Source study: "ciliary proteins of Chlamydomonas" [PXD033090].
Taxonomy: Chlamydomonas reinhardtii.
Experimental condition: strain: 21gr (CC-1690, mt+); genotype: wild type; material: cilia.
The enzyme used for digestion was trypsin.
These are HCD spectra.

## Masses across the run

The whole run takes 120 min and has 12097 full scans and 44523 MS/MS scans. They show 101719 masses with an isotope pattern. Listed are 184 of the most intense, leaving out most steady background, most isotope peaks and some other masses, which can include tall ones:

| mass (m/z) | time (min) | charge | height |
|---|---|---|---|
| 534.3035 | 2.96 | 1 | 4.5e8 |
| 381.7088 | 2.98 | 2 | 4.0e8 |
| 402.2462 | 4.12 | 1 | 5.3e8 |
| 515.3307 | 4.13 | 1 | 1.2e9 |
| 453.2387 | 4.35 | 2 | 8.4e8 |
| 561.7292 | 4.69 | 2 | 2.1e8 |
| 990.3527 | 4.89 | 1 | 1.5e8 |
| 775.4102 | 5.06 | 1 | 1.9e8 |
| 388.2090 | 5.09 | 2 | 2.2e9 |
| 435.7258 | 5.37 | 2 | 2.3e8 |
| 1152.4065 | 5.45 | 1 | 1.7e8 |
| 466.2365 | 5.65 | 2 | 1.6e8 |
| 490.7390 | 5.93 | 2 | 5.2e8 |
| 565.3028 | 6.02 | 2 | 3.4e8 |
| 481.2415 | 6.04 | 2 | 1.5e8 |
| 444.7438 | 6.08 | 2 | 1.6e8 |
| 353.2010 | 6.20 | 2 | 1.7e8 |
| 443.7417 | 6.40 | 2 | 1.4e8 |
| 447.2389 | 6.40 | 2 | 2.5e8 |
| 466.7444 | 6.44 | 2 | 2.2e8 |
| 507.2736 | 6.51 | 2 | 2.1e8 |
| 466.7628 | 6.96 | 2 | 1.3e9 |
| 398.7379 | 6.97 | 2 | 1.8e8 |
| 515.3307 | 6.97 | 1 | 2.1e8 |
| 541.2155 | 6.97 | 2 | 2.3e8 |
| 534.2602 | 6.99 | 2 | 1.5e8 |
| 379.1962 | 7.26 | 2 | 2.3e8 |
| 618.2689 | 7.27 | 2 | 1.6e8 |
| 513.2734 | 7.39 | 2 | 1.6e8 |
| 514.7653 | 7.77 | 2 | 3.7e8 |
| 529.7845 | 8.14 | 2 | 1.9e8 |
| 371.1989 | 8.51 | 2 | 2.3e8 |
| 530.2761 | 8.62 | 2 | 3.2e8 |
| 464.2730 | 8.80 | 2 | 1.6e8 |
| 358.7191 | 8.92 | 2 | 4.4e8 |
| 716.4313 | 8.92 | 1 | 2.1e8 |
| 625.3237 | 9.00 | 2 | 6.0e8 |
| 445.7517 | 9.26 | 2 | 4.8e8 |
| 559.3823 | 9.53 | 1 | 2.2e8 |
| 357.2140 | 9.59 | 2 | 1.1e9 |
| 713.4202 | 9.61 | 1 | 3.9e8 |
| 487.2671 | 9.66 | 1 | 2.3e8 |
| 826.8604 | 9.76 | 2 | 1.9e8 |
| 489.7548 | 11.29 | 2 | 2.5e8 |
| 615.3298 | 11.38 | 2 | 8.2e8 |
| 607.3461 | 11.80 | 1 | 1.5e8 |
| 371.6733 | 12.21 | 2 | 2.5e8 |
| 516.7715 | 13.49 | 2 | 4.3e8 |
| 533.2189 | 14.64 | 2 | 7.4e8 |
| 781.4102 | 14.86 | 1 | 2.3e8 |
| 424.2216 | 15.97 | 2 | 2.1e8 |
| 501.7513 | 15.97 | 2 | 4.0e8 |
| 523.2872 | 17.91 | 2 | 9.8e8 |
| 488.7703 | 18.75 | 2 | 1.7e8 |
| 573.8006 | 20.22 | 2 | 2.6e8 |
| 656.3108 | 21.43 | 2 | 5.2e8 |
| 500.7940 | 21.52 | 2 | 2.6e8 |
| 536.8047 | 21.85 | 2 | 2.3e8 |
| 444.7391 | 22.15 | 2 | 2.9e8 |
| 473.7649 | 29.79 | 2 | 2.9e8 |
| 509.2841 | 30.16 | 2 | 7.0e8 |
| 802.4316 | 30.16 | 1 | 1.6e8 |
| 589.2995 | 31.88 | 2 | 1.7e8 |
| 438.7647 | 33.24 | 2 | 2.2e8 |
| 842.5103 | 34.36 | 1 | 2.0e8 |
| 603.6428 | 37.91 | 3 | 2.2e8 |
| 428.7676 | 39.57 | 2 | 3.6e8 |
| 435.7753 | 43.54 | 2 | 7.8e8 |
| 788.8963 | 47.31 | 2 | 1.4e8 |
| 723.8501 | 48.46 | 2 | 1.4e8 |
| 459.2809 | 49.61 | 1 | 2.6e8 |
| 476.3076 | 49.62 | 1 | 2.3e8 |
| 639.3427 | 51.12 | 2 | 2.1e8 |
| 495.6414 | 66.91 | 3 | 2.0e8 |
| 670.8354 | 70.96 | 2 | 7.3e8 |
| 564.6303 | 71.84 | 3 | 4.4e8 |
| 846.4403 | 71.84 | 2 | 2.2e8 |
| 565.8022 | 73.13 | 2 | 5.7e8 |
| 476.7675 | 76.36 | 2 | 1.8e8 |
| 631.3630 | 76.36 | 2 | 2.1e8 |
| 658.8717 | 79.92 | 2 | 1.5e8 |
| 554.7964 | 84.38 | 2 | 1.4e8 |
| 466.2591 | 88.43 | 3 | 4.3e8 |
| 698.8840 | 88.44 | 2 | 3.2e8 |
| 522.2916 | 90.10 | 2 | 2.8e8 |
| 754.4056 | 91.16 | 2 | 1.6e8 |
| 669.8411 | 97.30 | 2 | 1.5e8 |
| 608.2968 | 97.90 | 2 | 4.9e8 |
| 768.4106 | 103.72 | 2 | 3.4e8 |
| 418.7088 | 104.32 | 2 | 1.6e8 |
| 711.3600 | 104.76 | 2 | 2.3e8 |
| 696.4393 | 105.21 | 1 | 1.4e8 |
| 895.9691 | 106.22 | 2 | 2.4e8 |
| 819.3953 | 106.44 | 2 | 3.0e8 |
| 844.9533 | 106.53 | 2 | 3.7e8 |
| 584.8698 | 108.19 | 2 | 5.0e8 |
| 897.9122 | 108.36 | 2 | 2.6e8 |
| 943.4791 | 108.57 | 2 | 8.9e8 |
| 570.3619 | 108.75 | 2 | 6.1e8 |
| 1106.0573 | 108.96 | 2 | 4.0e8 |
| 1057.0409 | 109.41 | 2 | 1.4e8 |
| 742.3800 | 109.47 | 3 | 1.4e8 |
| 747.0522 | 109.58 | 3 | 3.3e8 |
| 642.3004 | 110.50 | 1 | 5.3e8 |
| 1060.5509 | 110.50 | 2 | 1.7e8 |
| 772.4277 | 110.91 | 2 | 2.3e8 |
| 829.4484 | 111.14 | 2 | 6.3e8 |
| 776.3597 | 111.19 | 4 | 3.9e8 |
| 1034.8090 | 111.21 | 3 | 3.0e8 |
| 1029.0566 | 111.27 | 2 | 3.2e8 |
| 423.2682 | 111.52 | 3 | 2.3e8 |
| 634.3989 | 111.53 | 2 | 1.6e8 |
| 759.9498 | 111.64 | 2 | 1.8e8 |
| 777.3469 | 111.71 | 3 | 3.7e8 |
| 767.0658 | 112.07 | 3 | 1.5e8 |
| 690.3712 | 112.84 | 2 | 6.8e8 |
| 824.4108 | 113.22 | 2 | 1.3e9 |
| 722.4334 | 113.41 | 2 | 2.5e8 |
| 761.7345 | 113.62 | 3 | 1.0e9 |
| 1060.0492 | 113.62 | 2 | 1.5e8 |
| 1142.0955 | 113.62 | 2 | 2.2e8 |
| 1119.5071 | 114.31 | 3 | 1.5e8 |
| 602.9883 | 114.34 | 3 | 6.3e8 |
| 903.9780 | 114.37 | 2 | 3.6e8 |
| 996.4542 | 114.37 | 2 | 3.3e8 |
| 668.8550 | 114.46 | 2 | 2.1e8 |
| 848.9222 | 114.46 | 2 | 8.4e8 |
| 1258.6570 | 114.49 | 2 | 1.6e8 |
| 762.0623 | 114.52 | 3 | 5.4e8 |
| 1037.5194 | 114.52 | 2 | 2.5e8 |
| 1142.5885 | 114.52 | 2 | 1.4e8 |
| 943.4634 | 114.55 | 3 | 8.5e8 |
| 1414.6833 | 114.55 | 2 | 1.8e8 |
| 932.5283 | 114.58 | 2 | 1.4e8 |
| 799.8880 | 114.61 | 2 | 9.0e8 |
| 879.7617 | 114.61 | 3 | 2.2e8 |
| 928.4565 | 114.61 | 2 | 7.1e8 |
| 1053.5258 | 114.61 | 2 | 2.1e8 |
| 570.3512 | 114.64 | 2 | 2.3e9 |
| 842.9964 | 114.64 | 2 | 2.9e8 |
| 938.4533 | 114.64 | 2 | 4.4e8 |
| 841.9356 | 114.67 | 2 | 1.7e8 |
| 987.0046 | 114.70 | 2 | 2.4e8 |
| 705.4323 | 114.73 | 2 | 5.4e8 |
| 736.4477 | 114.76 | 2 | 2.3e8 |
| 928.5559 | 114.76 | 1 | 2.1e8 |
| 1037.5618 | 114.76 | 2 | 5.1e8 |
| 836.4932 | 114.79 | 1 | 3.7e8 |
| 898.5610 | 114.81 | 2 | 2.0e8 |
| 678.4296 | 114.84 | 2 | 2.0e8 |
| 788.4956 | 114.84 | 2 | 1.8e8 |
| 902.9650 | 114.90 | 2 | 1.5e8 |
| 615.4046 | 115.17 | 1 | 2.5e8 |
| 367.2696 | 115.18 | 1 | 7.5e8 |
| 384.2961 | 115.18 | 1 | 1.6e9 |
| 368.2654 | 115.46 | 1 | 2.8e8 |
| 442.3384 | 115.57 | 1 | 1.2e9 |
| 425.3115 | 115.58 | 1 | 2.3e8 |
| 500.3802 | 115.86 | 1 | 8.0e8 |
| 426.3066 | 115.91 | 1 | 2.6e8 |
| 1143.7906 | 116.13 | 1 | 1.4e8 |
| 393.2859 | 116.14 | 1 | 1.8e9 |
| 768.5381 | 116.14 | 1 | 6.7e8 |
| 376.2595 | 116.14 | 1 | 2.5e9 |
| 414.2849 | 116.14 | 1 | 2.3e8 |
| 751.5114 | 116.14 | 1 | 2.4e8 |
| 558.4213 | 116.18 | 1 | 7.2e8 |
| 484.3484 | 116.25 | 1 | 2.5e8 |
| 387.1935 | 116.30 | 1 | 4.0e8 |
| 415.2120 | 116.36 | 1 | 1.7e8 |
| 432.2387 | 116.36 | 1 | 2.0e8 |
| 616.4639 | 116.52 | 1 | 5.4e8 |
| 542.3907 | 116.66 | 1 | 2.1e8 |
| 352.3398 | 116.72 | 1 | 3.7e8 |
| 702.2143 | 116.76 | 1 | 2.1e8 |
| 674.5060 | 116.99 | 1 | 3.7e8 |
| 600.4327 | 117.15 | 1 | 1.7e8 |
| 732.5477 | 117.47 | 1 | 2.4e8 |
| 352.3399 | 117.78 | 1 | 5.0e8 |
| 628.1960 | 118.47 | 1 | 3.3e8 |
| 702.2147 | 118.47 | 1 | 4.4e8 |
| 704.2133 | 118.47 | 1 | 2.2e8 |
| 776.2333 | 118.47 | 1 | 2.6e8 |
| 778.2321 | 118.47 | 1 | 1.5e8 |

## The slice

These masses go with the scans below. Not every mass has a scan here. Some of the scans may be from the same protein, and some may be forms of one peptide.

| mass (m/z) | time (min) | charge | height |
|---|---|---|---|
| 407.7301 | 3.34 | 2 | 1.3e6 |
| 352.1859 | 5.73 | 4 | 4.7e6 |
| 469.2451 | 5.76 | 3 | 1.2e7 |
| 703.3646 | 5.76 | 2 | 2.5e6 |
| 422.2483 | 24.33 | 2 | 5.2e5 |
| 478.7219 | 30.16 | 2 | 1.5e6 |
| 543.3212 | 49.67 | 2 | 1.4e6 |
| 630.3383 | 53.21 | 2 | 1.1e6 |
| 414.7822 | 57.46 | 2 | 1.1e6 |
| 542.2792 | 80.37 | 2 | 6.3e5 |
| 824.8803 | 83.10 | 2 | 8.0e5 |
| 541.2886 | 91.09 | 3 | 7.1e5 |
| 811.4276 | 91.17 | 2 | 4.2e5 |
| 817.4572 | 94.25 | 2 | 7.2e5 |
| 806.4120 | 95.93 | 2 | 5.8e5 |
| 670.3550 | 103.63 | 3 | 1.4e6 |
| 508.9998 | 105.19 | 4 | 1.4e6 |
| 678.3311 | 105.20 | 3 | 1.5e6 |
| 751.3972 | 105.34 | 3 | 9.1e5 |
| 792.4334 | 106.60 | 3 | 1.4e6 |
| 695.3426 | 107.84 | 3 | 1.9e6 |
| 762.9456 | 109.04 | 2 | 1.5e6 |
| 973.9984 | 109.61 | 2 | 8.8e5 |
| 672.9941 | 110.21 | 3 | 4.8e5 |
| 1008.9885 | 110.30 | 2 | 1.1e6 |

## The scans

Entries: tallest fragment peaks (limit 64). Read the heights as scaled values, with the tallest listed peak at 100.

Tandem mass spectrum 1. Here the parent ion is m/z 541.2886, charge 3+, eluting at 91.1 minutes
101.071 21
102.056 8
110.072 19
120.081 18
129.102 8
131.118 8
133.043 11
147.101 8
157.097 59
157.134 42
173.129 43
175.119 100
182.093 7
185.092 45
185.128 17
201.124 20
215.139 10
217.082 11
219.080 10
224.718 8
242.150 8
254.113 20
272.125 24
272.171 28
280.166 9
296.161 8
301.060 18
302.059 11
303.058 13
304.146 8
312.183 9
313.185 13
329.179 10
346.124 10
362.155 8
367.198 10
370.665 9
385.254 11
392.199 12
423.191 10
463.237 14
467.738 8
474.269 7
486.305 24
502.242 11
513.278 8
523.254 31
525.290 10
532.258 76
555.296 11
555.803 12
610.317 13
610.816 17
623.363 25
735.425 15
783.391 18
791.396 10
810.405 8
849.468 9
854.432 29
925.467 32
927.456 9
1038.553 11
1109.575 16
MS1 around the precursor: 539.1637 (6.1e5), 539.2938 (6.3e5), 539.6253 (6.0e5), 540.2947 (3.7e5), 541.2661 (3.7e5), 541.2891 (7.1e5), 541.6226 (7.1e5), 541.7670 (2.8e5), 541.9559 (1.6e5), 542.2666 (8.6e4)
Proposed peptides:
1) SPSLQALAAC(+57.02)HTLPR - 99%
Protein: Cilia- and flagella-associated protein 46 (CFAP46, A8ICS9)
Annotated peaks: imm Q at 101.071 | imm H at 110.072 | imm C(cam) at 133.043 | a2 at 157.097 | AL-CO internal at 157.134 | SL-CO internal at 173.129 | y1 at 175.119 | b2 at 185.092 | AL internal at 185.128 | SL internal at 201.124 | TL internal at 215.139 | LQ internal at 242.150 | b3-H2O at 254.113 | b3 at 272.125 | y2 at 272.171 | y5 2+ at 312.183 | LQA internal at 313.185 | SLQ internal at 329.179 | b4-H2O at 367.198 | y3 at 385.254 | y6 2+ at 392.199 | y8 2+ at 463.237 | y4 at 486.305 | y10 2+ at 555.296 | y10 2+ 13C at 555.803 | y11-H2O 2+ at 610.317 | y11-NH3 2+ at 610.816 | y5 at 623.363 | y6 at 783.391 | y7 at 854.432 | y8 at 925.467 | y9 at 1038.553 | y10 at 1109.575

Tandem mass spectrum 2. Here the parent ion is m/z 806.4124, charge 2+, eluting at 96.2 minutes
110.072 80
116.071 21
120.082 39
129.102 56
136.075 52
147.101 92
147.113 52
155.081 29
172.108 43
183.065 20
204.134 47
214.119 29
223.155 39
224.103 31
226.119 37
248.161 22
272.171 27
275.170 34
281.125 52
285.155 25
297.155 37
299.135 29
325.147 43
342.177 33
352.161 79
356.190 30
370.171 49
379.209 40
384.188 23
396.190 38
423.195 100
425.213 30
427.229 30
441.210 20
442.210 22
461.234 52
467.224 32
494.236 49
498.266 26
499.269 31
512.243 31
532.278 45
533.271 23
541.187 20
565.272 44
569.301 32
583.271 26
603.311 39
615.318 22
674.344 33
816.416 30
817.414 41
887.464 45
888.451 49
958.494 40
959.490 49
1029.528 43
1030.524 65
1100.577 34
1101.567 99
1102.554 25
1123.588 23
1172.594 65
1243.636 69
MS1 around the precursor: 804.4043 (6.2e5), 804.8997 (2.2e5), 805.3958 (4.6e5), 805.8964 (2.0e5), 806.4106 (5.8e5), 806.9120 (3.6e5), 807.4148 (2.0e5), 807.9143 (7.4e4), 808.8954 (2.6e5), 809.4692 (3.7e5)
Proposed peptides:
1) SGPGAAAAAAAAAAAAGEAGK - 99%
Protein: Cilia- and flagella-associated protein 46 (CFAP46, A8ICS9)
Annotated peaks: y1-H2O at 129.102 | y1 at 147.113 | y2 at 204.134 | a3 at 214.119 | b3-H2O at 224.103 | PGA internal at 226.119 | y3 at 275.170 | b4-H2O at 281.125 | AAAA internal at 285.155 | PGAA internal at 297.155 | b4 at 299.135 | a5 at 342.177 | b5-H2O at 352.161 | b5 at 370.171 | b6-H2O at 423.195 | b6 at 441.210 | y5 at 461.234 | b7-H2O at 494.236 | b7 at 512.243 | y6 at 532.278 | b8-H2O at 565.272 | y7 at 603.311 | y8 at 674.344 | y10 at 816.416 | y11 at 887.464 | y12 at 958.494 | y13 at 1029.528 | y14 at 1100.577

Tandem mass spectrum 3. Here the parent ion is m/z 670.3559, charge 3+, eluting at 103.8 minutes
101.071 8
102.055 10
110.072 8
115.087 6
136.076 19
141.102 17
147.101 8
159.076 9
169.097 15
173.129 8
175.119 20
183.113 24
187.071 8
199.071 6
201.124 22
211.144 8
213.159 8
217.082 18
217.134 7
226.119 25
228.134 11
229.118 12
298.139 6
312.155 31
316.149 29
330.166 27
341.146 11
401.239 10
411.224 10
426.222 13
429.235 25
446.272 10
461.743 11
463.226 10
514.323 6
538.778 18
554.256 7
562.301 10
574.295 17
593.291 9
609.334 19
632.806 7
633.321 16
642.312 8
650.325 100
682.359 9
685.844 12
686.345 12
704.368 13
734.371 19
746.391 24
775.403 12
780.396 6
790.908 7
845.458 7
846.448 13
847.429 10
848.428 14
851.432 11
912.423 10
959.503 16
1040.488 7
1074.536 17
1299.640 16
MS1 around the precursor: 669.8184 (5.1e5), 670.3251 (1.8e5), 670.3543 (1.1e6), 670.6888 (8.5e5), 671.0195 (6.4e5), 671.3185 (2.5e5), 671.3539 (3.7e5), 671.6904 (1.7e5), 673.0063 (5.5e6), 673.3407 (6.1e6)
Proposed peptides:
1) LSEVLPAPQDNVHYSALR - 99%
Protein: Cilia- and flagella-associated protein 46 (CFAP46, A8ICS9)
Annotated peaks: imm Q at 101.071 | imm E at 102.055 | imm H at 110.072 | imm Y at 136.076 | PA-CO internal at 141.102 | SA internal at 159.076 | PA internal at 169.097 | a2 at 173.129 | y1 at 175.119 | b2-H2O at 183.113 | SE-H2O internal at 199.071 | b2 at 201.124 | LP internal at 211.144 | VL internal at 213.159 | SE internal at 217.082 | PQ internal at 226.119 | EV internal at 229.118 | SEV-H2O internal at 298.139 | b3-H2O at 312.155 | SEV internal at 316.149 | b3 at 330.166 | PQD internal at 341.146 | a4 at 401.239 | b4-H2O at 411.224 | b4 at 429.235 | y4 at 446.272 | PQDNV internal at 554.256 | y10-NH3 2+ at 593.291 | y5 at 609.334 | y11 2+ at 650.325 | y12 2+ at 685.844 | y12 2+ 13C at 686.345 | y13 2+ at 734.371 | y6 at 746.391 | y14 2+ at 790.908 | y7 at 845.458 | y8 at 959.503 | y9 at 1074.536 | y11 at 1299.640

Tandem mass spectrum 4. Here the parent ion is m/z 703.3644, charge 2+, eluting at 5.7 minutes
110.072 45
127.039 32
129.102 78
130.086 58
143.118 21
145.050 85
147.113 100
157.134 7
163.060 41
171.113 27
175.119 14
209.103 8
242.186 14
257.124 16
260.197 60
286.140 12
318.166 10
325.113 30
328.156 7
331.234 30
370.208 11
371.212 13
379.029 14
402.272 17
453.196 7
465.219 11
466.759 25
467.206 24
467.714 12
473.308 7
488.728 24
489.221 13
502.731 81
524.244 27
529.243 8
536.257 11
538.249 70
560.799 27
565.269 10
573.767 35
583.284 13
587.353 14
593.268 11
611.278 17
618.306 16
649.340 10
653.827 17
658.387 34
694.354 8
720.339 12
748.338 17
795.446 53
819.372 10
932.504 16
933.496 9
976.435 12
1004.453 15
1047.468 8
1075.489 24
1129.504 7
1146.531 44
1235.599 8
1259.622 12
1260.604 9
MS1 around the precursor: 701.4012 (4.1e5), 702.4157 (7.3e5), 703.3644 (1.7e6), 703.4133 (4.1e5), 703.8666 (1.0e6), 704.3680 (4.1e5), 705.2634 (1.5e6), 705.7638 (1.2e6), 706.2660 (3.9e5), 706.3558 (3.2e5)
Proposed peptides:
1) VADSTHHANAAALK - 99%
Protein: Intraflagellar transport protein 172 (IFT172, Q5DM57)
Annotated peaks: imm H at 110.072 | y1-H2O at 129.102 | y1-NH3 at 130.086 | a2 at 143.118 | y1 at 147.113 | b2 at 171.113 | HA internal at 209.103 | y2-H2O at 242.186 | ANA internal at 257.124 | y2 at 260.197 | b3 at 286.140 | y3 at 331.234 | y4 at 402.272 | y9 2+ at 466.759 | y5 at 473.308 | b10 2+ at 502.731 | b11-H2O 2+ at 529.243 | b11 2+ at 538.249 | y11 2+ at 560.799 | b12 2+ at 573.767 | a6 at 583.284 | y6 at 587.353 | b6-H2O at 593.268 | b6 at 611.278 | y12 2+ at 618.306 | y13 2+ at 653.827 | y7 at 658.387 | prec-H2O 2+ at 694.354 | a7 at 720.339 | b7 at 748.338 | y8 at 795.446 | b8 at 819.372 | y9 at 932.504 | b10 at 1004.453 | b11 at 1075.489 | b12-NH3 at 1129.504 | b12 at 1146.531 | b13 at 1259.622

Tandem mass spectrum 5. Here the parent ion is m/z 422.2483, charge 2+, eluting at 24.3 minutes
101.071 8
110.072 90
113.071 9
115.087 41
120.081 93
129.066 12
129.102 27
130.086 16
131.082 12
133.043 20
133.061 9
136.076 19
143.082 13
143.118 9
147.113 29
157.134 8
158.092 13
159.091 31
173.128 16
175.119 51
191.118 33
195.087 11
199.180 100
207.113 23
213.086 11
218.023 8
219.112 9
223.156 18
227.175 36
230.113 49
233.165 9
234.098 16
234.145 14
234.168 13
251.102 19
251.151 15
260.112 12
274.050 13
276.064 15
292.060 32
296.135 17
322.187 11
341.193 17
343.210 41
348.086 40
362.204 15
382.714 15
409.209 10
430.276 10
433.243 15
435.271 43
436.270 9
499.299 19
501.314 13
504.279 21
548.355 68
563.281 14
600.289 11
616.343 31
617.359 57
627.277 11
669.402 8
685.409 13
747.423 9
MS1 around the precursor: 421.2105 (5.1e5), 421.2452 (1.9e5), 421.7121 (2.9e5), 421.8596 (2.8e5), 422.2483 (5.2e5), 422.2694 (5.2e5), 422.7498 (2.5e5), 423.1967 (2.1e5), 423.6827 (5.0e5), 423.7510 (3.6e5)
Proposed peptides:
1) GTHLLFR - 98%
Protein: Intraflagellar transport protein 172 (IFT172, Q5DM57)
Annotated peaks: imm H at 110.072 | imm F at 120.081 | a2 at 131.082 | y1-NH3 at 158.092 | y1 at 175.119 | b3 at 296.135 | y2 at 322.187 | y5 2+ at 343.210 | y3 at 435.271 | y4 at 548.355 | y5 at 685.409

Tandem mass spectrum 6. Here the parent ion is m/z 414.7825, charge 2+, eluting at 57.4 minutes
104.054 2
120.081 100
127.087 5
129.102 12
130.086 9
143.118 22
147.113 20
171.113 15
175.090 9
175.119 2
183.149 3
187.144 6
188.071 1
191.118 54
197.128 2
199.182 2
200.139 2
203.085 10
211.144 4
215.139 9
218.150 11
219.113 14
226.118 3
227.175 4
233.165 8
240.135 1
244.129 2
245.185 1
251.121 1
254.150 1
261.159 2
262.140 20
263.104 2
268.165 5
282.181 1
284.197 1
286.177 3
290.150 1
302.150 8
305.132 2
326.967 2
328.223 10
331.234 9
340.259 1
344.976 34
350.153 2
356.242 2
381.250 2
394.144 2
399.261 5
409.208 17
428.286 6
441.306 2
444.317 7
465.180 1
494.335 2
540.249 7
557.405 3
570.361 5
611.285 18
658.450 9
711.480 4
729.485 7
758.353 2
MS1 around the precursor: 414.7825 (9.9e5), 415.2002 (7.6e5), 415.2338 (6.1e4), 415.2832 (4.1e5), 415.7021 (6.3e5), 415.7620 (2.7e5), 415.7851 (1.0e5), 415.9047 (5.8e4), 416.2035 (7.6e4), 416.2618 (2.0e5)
Proposed peptides:
1) VATLLLAK - 99%
Protein: Cilia- and flagella-associated protein 46 (CFAP46, A8ICS9)
Annotated peaks: y1-H2O at 129.102 | y1-NH3 at 130.086 | a2 at 143.118 | y1 at 147.113 | b2 at 171.113 | y2-H2O at 200.139 | y2 at 218.150 | b3-H2O at 254.150 | ATL-H2O internal at 268.165 | ATL internal at 286.177 | TLL internal at 328.223 | y3 at 331.234 | LLL internal at 340.259 | y7-H2O 2+ at 356.242 | ATLL internal at 399.261 | TLLL internal at 441.306 | y4 at 444.317 | y5 at 557.405 | y6 at 658.450 | y7-H2O at 711.480 | y7 at 729.485
Probably co-isolated: AFAMFDK, charge 2, m/z 415.20; its peaks: b2 at 219.113 | y2 at 262.140 | b3 at 290.150 | y3 at 409.208 | y4 at 540.249 | y5 at 611.285 | y6 at 758.353

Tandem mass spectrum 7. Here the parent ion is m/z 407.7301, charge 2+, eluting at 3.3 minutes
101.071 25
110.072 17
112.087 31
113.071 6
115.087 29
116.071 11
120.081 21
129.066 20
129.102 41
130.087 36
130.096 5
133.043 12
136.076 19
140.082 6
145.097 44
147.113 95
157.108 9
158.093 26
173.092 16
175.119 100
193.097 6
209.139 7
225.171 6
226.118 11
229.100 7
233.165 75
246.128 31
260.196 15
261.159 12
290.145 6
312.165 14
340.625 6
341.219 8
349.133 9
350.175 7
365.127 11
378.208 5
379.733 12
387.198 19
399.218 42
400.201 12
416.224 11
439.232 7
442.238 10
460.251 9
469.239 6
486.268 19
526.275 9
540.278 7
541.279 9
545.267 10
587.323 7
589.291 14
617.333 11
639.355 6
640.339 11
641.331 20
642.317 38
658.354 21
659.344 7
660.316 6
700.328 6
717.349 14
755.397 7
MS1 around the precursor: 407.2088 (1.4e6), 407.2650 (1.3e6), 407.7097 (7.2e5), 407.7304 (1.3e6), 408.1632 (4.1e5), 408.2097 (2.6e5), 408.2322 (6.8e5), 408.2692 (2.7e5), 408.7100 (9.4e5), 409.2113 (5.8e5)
Proposed peptides:
1) RLESPGR - 99%
Protein: Cilia- and flagella-associated protein 46 (CFAP46, A8ICS9)
Annotated peaks: imm R-NH3 at 112.087 | y1-H2O at 157.108 | y1-NH3 at 158.093 | y1 at 175.119 | y3-NH3 at 312.165 | prec-NH3 2+ at 399.218 | y4 at 416.224 | b4-NH3 at 469.239 | b4 at 486.268 | y5 at 545.267 | b6 at 640.339 | y6-NH3 at 641.331 | y6 at 658.354

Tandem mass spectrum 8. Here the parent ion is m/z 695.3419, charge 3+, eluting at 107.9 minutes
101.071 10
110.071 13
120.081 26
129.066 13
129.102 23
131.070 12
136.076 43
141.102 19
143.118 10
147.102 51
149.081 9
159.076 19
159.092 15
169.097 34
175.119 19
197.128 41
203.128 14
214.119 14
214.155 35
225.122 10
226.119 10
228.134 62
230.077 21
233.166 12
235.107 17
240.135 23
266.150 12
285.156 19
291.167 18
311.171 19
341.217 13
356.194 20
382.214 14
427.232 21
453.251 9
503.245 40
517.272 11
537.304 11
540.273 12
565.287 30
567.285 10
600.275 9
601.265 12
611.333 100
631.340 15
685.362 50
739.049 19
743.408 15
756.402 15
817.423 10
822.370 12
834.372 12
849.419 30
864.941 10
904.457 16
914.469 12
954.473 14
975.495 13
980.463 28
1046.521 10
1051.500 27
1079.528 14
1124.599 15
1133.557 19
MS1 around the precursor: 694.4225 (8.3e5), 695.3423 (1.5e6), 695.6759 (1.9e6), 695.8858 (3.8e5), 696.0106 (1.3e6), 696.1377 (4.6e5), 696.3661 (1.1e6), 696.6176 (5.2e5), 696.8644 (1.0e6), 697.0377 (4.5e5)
Proposed peptides:
1) QIDNFYAVSAASWKPDGSK - 90%
Protein: Intraflagellar transport protein 172 (IFT172, Q5DM57)
Annotated peaks: a1 at 101.071 | imm F at 120.081 | y1-H2O at 129.102 | imm Y at 136.076 | imm W at 159.092 | a2 at 214.155 | b2-NH3 at 225.122 | y3 at 291.167 | y5 at 503.245 | y11 2+ at 567.285 | b5-H2O at 600.275 | b5-NH3 at 601.265 | y6 at 631.340 | y7 at 817.423 | b7-H2O at 834.372 | y8 at 904.457 | y9 at 975.495 | y10 at 1046.521 | y11 at 1133.557

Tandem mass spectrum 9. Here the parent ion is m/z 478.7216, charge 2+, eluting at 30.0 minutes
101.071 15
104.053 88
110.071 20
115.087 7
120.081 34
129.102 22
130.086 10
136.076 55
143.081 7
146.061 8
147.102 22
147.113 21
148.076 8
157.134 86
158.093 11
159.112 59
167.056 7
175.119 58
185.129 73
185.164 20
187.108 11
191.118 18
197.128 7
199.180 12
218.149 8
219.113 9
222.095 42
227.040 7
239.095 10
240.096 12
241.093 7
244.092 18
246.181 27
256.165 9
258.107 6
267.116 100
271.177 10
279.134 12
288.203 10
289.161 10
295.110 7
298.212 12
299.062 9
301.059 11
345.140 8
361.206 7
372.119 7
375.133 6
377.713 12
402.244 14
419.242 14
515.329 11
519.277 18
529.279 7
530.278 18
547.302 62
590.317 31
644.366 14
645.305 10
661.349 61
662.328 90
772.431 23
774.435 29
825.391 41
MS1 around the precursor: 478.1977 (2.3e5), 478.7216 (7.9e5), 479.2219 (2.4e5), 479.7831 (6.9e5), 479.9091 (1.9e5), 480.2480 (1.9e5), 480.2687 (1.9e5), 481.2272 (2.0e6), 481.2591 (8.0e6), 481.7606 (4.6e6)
Proposed peptides:
1) MYDQMIR - 99%
Protein: Intraflagellar transport protein 172 (IFT172, Q5DM57)
Annotated peaks: imm Q at 101.071 | imm M at 104.053 | imm Y at 136.076 | y1-NH3 at 158.093 | y1 at 175.119 | a2 at 267.116 | y2-NH3 at 271.177 | y2 at 288.203 | b2 at 295.110 | DQM internal at 375.133 | y3 at 419.242 | y4-NH3 at 530.278 | y4 at 547.302 | y5-NH3 at 645.305 | y5 at 662.328 | y6 at 825.391

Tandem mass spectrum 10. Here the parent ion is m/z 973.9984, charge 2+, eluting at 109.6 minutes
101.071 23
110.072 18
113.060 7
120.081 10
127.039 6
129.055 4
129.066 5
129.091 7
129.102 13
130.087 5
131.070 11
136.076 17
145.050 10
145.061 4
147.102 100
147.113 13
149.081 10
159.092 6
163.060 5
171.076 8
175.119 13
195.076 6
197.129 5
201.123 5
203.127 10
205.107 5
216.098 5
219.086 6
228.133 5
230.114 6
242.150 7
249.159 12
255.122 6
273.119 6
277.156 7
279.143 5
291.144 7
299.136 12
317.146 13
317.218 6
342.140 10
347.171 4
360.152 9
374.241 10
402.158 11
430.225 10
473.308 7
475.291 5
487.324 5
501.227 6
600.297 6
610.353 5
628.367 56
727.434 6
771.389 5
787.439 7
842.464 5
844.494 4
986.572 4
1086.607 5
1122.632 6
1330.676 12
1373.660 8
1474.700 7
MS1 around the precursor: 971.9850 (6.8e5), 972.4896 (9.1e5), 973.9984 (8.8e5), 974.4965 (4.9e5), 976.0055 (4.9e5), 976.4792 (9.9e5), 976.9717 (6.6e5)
Proposed peptides:
1) YLESEAMHVVHYGLGLK picked at isotope +1 - 80%
Protein: Uncharacterized protein (CHLRE_10g438500v5, A8IIT0), if the peptide is right
Annotated peaks: imm H at 110.072 | y1-H2O at 129.102 | y1-NH3 at 130.087 | imm Y at 136.076 | y1 at 147.113 | a2 at 249.159 | b2 at 277.156 | y3 at 317.218 | y5 at 487.324 | y7 at 787.439 | y10 at 1122.632

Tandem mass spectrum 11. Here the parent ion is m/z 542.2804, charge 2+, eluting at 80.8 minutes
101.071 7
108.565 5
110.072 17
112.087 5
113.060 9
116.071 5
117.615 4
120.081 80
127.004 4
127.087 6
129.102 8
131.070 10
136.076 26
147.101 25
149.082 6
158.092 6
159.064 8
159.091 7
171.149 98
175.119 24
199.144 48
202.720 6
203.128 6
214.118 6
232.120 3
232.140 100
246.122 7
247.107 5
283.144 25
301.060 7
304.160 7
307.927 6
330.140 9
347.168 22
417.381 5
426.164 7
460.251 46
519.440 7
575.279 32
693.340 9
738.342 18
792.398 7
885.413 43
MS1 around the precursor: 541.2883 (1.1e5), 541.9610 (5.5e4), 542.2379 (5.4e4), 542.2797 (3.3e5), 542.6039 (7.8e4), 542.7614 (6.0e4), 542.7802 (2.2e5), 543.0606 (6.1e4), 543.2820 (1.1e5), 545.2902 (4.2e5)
Proposed peptides:
1) VVFYDLN(+0.98)GR - 99%
Protein: Intraflagellar transport protein 172 (IFT172, Q5DM57)
Annotated peaks: imm R-NH3 at 112.087 | imm F at 120.081 | imm Y at 136.076 | y1-NH3 at 158.092 | a2 at 171.149 | y1 at 175.119 | b2 at 199.144 | y2 at 232.140 | y3-NH3 at 330.140 | y3 at 347.168 | FYD internal at 426.164 | y4 at 460.251 | y5 at 575.279 | y6 at 738.342 | y7 at 885.413

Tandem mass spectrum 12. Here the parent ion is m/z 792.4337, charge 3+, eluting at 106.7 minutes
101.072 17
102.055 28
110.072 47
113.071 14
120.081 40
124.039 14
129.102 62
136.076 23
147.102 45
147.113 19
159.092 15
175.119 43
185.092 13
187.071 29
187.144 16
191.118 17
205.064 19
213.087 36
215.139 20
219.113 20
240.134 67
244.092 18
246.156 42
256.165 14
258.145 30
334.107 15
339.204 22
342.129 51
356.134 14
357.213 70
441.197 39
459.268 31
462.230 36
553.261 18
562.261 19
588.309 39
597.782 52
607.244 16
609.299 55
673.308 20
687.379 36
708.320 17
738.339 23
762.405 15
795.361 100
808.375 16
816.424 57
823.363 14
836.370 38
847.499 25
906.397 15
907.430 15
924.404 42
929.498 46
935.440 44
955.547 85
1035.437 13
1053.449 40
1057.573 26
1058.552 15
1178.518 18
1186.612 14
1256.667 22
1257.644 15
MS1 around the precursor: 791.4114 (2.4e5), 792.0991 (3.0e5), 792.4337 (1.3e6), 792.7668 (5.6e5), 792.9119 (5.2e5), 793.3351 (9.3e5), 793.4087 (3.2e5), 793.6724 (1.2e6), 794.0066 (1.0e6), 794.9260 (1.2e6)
Proposed peptides:
1) EKVPEAHTLIAQQLEVEGNLR picked at isotope +1 - 95%
Protein: Intraflagellar transport protein 172 (IFT172, Q5DM57)
Annotated peaks: imm Q at 101.072 | a1 at 102.055 | imm H at 110.072 | y1 at 175.119 | b2-H2O at 240.134 | b2 at 258.145 | b3-H2O at 339.204 | b3 at 357.213 | y4 at 459.268 | y5 at 588.309 | y6 at 687.379 | y7 at 816.424 | y8 at 929.498 | y9 at 1057.573 | y11 at 1256.667

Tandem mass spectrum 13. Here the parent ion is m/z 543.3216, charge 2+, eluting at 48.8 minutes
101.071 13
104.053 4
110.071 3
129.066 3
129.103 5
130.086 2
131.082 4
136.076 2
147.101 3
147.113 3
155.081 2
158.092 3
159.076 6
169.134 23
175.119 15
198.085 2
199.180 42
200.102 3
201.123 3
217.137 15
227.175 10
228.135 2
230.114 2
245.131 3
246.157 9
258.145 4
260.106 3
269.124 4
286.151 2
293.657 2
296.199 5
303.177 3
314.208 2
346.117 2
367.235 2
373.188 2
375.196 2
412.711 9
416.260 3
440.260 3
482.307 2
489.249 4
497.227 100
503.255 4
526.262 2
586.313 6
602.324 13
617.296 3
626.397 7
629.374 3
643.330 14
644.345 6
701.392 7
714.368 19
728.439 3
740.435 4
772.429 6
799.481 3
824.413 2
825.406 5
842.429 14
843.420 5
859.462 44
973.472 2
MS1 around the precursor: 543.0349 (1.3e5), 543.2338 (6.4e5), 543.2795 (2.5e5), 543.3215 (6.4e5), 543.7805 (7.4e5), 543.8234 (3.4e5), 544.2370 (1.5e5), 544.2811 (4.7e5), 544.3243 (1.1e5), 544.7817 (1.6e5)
Proposed peptides:
1) LISAVVQEAR - 99%
Protein: Intraflagellar transport protein 172 (IFT172, Q5DM57)
Annotated peaks: imm Q at 101.071 | y1-NH3 at 158.092 | y1 at 175.119 | a2 at 199.180 | b2 at 227.175 | y2 at 246.157 | SAV internal at 258.145 | b3-H2O at 296.199 | b3 at 314.208 | b4-H2O at 367.235 | y3 at 375.196 | y4 at 503.255 | y5 at 602.324 | y6 at 701.392 | y7 at 772.429 | y8-NH3 at 842.429 | y8 at 859.462

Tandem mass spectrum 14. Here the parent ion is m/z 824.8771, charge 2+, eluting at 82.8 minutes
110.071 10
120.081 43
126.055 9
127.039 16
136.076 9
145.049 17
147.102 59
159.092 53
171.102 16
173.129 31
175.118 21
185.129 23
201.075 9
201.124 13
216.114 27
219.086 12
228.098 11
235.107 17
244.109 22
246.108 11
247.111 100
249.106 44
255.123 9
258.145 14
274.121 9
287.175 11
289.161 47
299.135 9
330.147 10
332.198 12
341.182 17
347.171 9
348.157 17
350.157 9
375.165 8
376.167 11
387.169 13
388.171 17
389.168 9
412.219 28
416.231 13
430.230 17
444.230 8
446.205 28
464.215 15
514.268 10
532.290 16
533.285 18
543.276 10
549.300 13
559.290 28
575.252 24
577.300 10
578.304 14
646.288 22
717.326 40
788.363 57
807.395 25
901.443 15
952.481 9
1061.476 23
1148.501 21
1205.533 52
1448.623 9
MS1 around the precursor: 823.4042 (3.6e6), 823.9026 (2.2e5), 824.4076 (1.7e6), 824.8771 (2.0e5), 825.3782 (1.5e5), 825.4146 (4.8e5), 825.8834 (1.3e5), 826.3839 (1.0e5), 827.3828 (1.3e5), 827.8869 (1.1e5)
Proposed peptides:
1) SLGWGSC(+57.02)IAAAGNDNR - 99%
Protein: Intraflagellar transport protein 172 (IFT172, Q5DM57)
Annotated peaks: imm W at 159.092 | a2 at 173.129 | y1 at 175.118 | b2 at 201.124 | b3 at 258.145 | y2 at 289.161 | y5 at 575.252 | y6 at 646.288 | y7 at 717.326 | y8 at 788.363 | y9 at 901.443 | y10 at 1061.476 | y11 at 1148.501 | y12 at 1205.533 | y14 at 1448.623

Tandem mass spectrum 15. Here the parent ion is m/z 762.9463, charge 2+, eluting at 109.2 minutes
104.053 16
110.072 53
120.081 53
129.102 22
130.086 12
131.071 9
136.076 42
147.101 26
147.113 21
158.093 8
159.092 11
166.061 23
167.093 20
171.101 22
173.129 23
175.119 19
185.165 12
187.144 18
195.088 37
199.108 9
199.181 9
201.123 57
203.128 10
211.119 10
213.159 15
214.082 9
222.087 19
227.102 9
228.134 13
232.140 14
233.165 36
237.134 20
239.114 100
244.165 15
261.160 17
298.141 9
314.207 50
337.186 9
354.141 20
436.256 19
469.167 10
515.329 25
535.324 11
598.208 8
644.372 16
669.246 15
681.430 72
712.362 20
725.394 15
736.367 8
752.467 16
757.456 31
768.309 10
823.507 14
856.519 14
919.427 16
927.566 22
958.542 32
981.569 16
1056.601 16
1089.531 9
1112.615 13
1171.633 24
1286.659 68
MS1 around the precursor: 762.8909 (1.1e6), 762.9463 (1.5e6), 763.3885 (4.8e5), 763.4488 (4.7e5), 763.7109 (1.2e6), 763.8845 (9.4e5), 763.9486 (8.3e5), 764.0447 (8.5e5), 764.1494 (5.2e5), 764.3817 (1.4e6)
Proposed peptides:
1) TVLVMSAAAPPAAVVK - 99%
Protein: Cilia- and flagella-associated protein 46 (CFAP46, A8ICS9)
Annotated peaks: imm M at 104.053 | y1-H2O at 129.102 | y1-NH3 at 130.086 | y1 at 147.113 | a2 at 173.129 | b2 at 201.123 | b3 at 314.207 | AAPP internal at 337.186 | PPAAV internal at 436.256 | PPAAVV internal at 535.324 | y7 at 681.430 | y8 at 752.467 | y9 at 823.507 | y11 at 981.569 | y12 at 1112.615

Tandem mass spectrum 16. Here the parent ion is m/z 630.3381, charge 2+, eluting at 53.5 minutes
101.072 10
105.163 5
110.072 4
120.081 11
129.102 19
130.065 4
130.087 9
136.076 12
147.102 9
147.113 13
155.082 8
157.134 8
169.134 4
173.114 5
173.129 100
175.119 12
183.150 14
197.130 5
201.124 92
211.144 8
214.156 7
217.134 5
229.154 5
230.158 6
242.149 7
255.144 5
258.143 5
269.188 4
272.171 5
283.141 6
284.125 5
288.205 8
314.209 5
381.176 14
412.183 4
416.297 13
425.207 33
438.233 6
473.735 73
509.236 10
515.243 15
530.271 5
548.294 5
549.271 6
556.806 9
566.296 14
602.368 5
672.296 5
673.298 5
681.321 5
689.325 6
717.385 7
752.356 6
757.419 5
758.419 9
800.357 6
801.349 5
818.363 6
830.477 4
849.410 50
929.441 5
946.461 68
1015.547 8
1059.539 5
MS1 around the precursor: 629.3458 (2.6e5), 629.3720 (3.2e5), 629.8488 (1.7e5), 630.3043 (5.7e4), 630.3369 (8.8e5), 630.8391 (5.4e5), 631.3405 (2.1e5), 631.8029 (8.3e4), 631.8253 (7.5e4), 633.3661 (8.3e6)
Proposed peptides:
1) SILPPADQYQK - 99%
Protein: Intraflagellar transport protein 172 (IFT172, Q5DM57)
Annotated peaks: imm Q at 101.072 | y1-H2O at 129.102 | y1-NH3 at 130.087 | imm Y at 136.076 | y1 at 147.113 | a2 at 173.129 | LP-CO internal at 183.150 | b2 at 201.124 | LP internal at 211.144 | y2-NH3 at 258.143 | PAD internal at 284.125 | b3 at 314.209 | PPAD internal at 381.176 | PADQ internal at 412.183 | y7 2+ at 425.207 | y3 at 438.233 | y8 2+ at 473.735 | PPADQ internal at 509.236 | y9 2+ at 530.271 | y4-NH3 at 549.271 | y4 at 566.296 | PPADQY internal at 672.296 | y5 at 681.321 | y6 at 752.356 | y7 at 849.410 | y8-NH3 at 929.441 | y8 at 946.461 | y9 at 1059.539

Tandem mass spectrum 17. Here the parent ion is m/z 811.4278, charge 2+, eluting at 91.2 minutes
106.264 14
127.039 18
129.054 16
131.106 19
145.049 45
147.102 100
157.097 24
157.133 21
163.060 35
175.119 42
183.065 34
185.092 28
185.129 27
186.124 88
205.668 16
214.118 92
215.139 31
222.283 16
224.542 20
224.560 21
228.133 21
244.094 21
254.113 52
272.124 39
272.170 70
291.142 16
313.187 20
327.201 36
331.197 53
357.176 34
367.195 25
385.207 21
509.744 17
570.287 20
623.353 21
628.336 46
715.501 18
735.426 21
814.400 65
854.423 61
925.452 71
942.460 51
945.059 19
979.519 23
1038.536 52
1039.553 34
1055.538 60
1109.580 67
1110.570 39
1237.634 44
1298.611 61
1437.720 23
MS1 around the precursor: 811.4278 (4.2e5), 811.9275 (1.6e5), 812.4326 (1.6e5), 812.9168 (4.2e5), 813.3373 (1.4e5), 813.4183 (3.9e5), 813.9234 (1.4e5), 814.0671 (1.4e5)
Same neutral mass as scan 1, at another charge and at about the same time. Recurring here: that scan's b3, y1, y2, y5, y7, y8, y9 and y10.
Proposed peptides:
1) SPSLQALAAC(+57.02)HTLPR - 99%
Protein: Cilia- and flagella-associated protein 46 (CFAP46, A8ICS9)
Annotated peaks: a2 at 157.097 | y1 at 175.119 | b2 at 185.092 | b3-H2O at 254.113 | b3 at 272.124 | y2 at 272.170 | LQA internal at 313.187 | ALAA internal at 327.201 | b4-H2O at 367.195 | b4 at 385.207 | y5 at 623.353 | y7 at 854.423 | y8 at 925.452 | y9 at 1038.536 | y10 at 1109.580 | y11 at 1237.634

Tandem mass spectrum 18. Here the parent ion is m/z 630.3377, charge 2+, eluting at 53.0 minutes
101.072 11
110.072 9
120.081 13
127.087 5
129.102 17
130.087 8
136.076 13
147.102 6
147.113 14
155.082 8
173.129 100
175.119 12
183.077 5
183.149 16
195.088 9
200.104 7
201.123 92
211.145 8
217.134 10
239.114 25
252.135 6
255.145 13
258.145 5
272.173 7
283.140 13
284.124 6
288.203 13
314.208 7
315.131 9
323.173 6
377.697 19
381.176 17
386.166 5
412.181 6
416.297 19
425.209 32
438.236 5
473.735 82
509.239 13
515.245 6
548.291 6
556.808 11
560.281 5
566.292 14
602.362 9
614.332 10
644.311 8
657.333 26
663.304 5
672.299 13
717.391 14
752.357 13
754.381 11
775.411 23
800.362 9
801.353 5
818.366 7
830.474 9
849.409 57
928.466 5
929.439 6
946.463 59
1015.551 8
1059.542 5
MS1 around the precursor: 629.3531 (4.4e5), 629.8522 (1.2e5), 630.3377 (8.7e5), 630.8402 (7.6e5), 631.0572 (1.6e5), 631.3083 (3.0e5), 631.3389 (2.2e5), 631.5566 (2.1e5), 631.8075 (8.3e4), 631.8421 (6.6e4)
The same precursor as scan 16. Recurring here: that scan's y3, y4, y6, y7, y7 2+, y8, y8 2+ and y9.
Proposed peptides:
1) SILPPADQYQK - 99%
Protein: Intraflagellar transport protein 172 (IFT172, Q5DM57)
Annotated peaks: imm Q at 101.072 | y1-H2O at 129.102 | y1-NH3 at 130.087 | imm Y at 136.076 | y1 at 147.113 | a2 at 173.129 | LP-CO internal at 183.149 | b2 at 201.123 | LP internal at 211.145 | y2-NH3 at 258.145 | PAD internal at 284.124 | b3 at 314.208 | ADQ internal at 315.131 | PPAD internal at 381.176 | PADQ internal at 412.181 | y7 2+ at 425.209 | y3 at 438.236 | y8 2+ at 473.735 | PPADQ internal at 509.239 | y4 at 566.292 | y5-H2O at 663.304 | PPADQY internal at 672.299 | y6 at 752.357 | y7 at 849.409 | y8-NH3 at 929.439 | y8 at 946.463 | y9 at 1059.542

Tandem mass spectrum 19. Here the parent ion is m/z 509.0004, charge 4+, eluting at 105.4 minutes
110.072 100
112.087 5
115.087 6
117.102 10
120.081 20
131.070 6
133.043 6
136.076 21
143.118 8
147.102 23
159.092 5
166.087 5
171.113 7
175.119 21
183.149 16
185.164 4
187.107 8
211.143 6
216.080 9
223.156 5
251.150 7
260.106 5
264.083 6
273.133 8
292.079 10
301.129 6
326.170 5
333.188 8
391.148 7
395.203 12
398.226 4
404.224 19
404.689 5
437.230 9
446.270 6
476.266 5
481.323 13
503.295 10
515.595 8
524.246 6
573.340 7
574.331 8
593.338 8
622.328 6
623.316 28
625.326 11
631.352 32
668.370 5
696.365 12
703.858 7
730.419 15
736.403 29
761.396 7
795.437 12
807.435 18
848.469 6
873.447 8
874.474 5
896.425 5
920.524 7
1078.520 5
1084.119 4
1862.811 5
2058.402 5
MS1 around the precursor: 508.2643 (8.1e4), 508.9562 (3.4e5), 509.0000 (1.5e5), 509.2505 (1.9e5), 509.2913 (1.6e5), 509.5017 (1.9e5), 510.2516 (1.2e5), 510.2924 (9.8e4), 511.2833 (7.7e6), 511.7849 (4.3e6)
Proposed peptides:
1) VC(+57.02)MVHYAGELHIVEYGR - 99%
Protein: Intraflagellar transport protein 172 (IFT172, Q5DM57)
Annotated peaks: imm H at 110.072 | imm R-NH3 at 112.087 | imm C(cam) at 133.043 | imm Y at 136.076 | y1 at 175.119 | b2 at 260.106 | b3 at 391.148 | y3 at 395.203 | y7 2+ at 437.230 | y4 at 524.246 | y11 2+ at 622.328 | y5 at 623.316 | y12 2+ at 703.858 | y6 at 736.403 | y7 at 873.447

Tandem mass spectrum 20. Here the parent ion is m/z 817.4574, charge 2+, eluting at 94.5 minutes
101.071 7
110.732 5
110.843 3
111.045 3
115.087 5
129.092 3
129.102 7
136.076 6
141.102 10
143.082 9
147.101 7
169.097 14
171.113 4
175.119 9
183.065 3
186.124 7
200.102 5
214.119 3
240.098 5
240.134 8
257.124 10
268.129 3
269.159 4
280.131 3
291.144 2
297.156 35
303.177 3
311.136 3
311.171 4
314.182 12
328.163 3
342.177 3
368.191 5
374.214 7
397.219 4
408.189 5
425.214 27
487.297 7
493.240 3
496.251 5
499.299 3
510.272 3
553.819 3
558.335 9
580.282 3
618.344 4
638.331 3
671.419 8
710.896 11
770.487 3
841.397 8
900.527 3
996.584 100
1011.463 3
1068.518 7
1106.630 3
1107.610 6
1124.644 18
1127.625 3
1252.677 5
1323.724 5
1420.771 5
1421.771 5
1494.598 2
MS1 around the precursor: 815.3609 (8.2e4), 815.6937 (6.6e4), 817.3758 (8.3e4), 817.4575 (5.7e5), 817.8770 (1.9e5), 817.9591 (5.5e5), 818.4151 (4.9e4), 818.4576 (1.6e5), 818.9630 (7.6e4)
Proposed peptides:
1) AAAPAQQPEVLALAQR - 99%
Protein: Cilia- and flagella-associated protein 46 (CFAP46, A8ICS9)
Annotated peaks: imm Q at 101.071 | a2 at 115.087 | AP-CO internal at 141.102 | b2 at 143.082 | AP internal at 169.097 | y1 at 175.119 | a3 at 186.124 | AQ internal at 200.102 | b3 at 214.119 | AAP internal at 240.134 | QQ internal at 257.124 | PAQ internal at 297.156 | y2 at 303.177 | b4 at 311.171 | AQQ internal at 328.163 | APAQ internal at 368.191 | y3 at 374.214 | PAQQ internal at 425.214 | y4 at 487.297 | b6-NH3 at 493.240 | b6 at 510.272 | y10-H2O 2+ at 553.819 | y5 at 558.335 | y11-NH3 2+ at 618.344 | b7 at 638.331 | y6 at 671.419 | y13 2+ at 710.896 | y7 at 770.487 | y9 at 996.584 | y10-H2O at 1106.630 | y10-NH3 at 1107.610 | y10 at 1124.644 | y12 at 1323.724 | y13 at 1420.771 | y13 13C at 1421.771

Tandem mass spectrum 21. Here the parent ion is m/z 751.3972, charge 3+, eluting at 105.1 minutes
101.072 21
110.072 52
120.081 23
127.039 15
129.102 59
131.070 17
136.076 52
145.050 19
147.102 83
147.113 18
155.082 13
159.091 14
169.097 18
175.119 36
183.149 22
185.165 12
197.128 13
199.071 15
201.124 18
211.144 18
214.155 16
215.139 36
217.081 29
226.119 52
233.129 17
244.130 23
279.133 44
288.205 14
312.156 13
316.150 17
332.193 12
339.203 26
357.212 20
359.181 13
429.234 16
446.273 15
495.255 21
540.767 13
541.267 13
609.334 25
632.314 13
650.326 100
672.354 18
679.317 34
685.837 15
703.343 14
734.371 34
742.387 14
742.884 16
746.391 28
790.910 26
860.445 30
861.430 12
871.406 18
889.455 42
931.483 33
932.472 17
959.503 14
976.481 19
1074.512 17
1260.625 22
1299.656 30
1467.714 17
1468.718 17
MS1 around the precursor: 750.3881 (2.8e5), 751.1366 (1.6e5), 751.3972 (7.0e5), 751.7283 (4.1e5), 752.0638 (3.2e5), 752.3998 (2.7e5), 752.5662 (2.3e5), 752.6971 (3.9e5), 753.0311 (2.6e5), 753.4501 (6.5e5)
Against scan 3, this peptide measures about 243.12 Da heavier. Shared peaks include that scan's y6, y8, y9, y11, y11 2+, y12 2+, y13 2+ and y14 2+. Moved by the same mass: scan 3's b4 to 672.354 (b6 here).
Proposed peptides:
1) DKLSEVLPAPQDNVHYSALR - 99%
Protein: Cilia- and flagella-associated protein 46 (CFAP46, A8ICS9)
Annotated peaks: imm Q at 101.072 | imm H at 110.072 | imm Y at 136.076 | y1 at 175.119 | b2-H2O at 226.119 | b2 at 244.130 | y2 at 288.205 | SEV internal at 316.150 | b3-H2O at 339.203 | b3 at 357.212 | LSEV internal at 429.234 | y4 at 446.273 | y5 at 609.334 | y11 2+ at 650.326 | b6 at 672.354 | y12 2+ at 685.837 | y13 2+ at 734.371 | y6 at 746.391 | y14 2+ at 790.910 | y8 at 959.503 | y9 at 1074.512 | y11 at 1299.656 | y13 at 1467.714 | y13 13C at 1468.718

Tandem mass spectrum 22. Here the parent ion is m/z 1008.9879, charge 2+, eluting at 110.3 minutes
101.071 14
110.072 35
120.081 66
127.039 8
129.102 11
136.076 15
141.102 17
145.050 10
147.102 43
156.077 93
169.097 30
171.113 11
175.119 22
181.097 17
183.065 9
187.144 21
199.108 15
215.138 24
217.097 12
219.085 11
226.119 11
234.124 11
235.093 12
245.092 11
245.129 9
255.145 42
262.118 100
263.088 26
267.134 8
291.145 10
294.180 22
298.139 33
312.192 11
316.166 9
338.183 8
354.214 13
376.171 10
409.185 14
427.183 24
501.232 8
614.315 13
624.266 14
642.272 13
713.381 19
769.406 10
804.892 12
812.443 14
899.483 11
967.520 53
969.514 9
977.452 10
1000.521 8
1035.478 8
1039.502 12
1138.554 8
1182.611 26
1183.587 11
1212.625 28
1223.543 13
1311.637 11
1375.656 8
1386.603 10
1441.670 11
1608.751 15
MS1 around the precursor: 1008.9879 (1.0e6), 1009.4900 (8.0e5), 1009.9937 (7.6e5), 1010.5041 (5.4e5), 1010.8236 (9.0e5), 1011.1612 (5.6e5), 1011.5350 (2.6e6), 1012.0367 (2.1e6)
Proposed peptides:
1) FNFPAEEGGTPTSSQLVVH - 99%
Protein: Intraflagellar transport protein 172 (IFT172, Q5DM57)
Annotated peaks: imm Q at 101.071 | imm H at 110.072 | imm F at 120.081 | PA-CO internal at 141.102 | y1 at 156.077 | PA internal at 169.097 | TP-CO internal at 171.113 | TP-H2O internal at 181.097 | TP internal at 199.108 | a2 at 234.124 | b2-NH3 at 245.092 | FP internal at 245.129 | y2 at 255.145 | b2 at 262.118 | PAE internal at 298.139 | FPA internal at 316.166 | y3 at 354.214 | b3 at 409.185 | PAEE internal at 427.183 | PTSSQ internal at 501.232 | PTSSQL internal at 614.315 | y16 2+ at 804.892 | y9 at 967.520 | y12 at 1182.611

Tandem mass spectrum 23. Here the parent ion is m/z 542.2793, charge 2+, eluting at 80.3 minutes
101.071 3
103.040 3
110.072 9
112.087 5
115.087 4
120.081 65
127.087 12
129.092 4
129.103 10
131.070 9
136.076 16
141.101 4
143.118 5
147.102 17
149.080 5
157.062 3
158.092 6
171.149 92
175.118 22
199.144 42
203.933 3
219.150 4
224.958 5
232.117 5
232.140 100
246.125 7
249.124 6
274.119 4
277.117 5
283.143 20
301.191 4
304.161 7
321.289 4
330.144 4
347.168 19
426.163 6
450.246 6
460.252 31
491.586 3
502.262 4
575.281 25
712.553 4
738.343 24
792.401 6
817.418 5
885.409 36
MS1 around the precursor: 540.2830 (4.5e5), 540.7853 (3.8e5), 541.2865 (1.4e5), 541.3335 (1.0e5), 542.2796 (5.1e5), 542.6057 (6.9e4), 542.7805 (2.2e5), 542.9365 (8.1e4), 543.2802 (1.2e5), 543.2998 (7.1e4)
Same precursor as scan 11. Recurring here: that scan's b2, y1, y2, y3, y4, y5, y6 and y7.
Proposed peptides:
1) VVFYDLN(+0.98)GR - 99%
Protein: Intraflagellar transport protein 172 (IFT172, Q5DM57)
Annotated peaks: imm R-NH3 at 112.087 | imm F at 120.081 | imm Y at 136.076 | y1-NH3 at 158.092 | a2 at 171.149 | y1 at 175.118 | b2 at 199.144 | y2 at 232.140 | y3-NH3 at 330.144 | y3 at 347.168 | FYD internal at 426.163 | y4 at 460.252 | y5 at 575.281 | y6 at 738.343 | y7 at 885.409

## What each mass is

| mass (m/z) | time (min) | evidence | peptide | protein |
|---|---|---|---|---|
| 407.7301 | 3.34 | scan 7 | RLESPGR | CFAP46 |
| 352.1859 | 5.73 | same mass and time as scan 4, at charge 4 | VADSTHHANAAALK | IFT172 |
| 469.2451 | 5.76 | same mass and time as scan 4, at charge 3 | VADSTHHANAAALK | IFT172 |
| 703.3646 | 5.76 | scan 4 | VADSTHHANAAALK | IFT172 |
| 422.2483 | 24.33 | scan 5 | GTHLLFR | IFT172 |
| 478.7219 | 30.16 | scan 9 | MYDQMIR | IFT172 |
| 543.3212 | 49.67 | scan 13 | LISAVVQEAR | IFT172 |
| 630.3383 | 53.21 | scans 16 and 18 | SILPPADQYQK | IFT172 |
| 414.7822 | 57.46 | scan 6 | VATLLLAK | CFAP46 |
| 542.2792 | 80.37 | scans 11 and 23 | VVFYDLN(+0.98)GR | IFT172 |
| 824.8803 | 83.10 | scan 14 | SLGWGSC(+57.02)IAAAGNDNR | IFT172 |
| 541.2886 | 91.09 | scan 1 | SPSLQALAAC(+57.02)HTLPR | CFAP46 |
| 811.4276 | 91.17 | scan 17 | SPSLQALAAC(+57.02)HTLPR | CFAP46 |
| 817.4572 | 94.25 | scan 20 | AAAPAQQPEVLALAQR | CFAP46 |
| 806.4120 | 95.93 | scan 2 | SGPGAAAAAAAAAAAAGEAGK | CFAP46 |
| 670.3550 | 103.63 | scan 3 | LSEVLPAPQDNVHYSALR | CFAP46 |
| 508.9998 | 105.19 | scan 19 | VC(+57.02)MVHYAGELHIVEYGR | IFT172 |
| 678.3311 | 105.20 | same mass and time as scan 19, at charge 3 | VC(+57.02)MVHYAGELHIVEYGR | IFT172 |
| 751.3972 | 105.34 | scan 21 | DKLSEVLPAPQDNVHYSALR | CFAP46 |
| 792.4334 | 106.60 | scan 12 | EKVPEAHTLIAQQLEVEGNLR picked at isotope +1 | IFT172 |
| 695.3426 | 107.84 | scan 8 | QIDNFYAVSAASWKPDGSK | IFT172 |
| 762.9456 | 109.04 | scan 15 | TVLVMSAAAPPAAVVK | CFAP46 |
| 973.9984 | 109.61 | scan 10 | YLESEAMHVVHYGLGLK picked at isotope +1 (uncertain) | Uncharacterized protein (A8IIT0), if the peptide is right |
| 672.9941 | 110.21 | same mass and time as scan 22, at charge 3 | FNFPAEEGGTPTSSQLVVH | IFT172 |
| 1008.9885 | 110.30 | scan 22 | FNFPAEEGGTPTSSQLVVH | IFT172 |

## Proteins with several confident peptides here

- Scans 1, 2, 3, 6, 7, 15, 17, 20 and 21: 8 peptides of Cilia- and flagella-associated protein 46 (CFAP46, A8ICS9). These scans cover residues 2187-2222, 2384-2404, 2498-2512, 2677-2691 and 2695-2710 of its 2784 residues.
- Scans 4, 5, 8, 9, 11, 12, 13, 14, 16, 18, 19, 22 and 23: 11 peptides of Intraflagellar transport protein 172 (IFT172, Q5DM57). These scans cover residues 8-18, 184-202, 208-232, 287-305, 411-427, 443-452, 501-507, 731-744, 1018-1024 and 1032-1052 of its 1755 residues.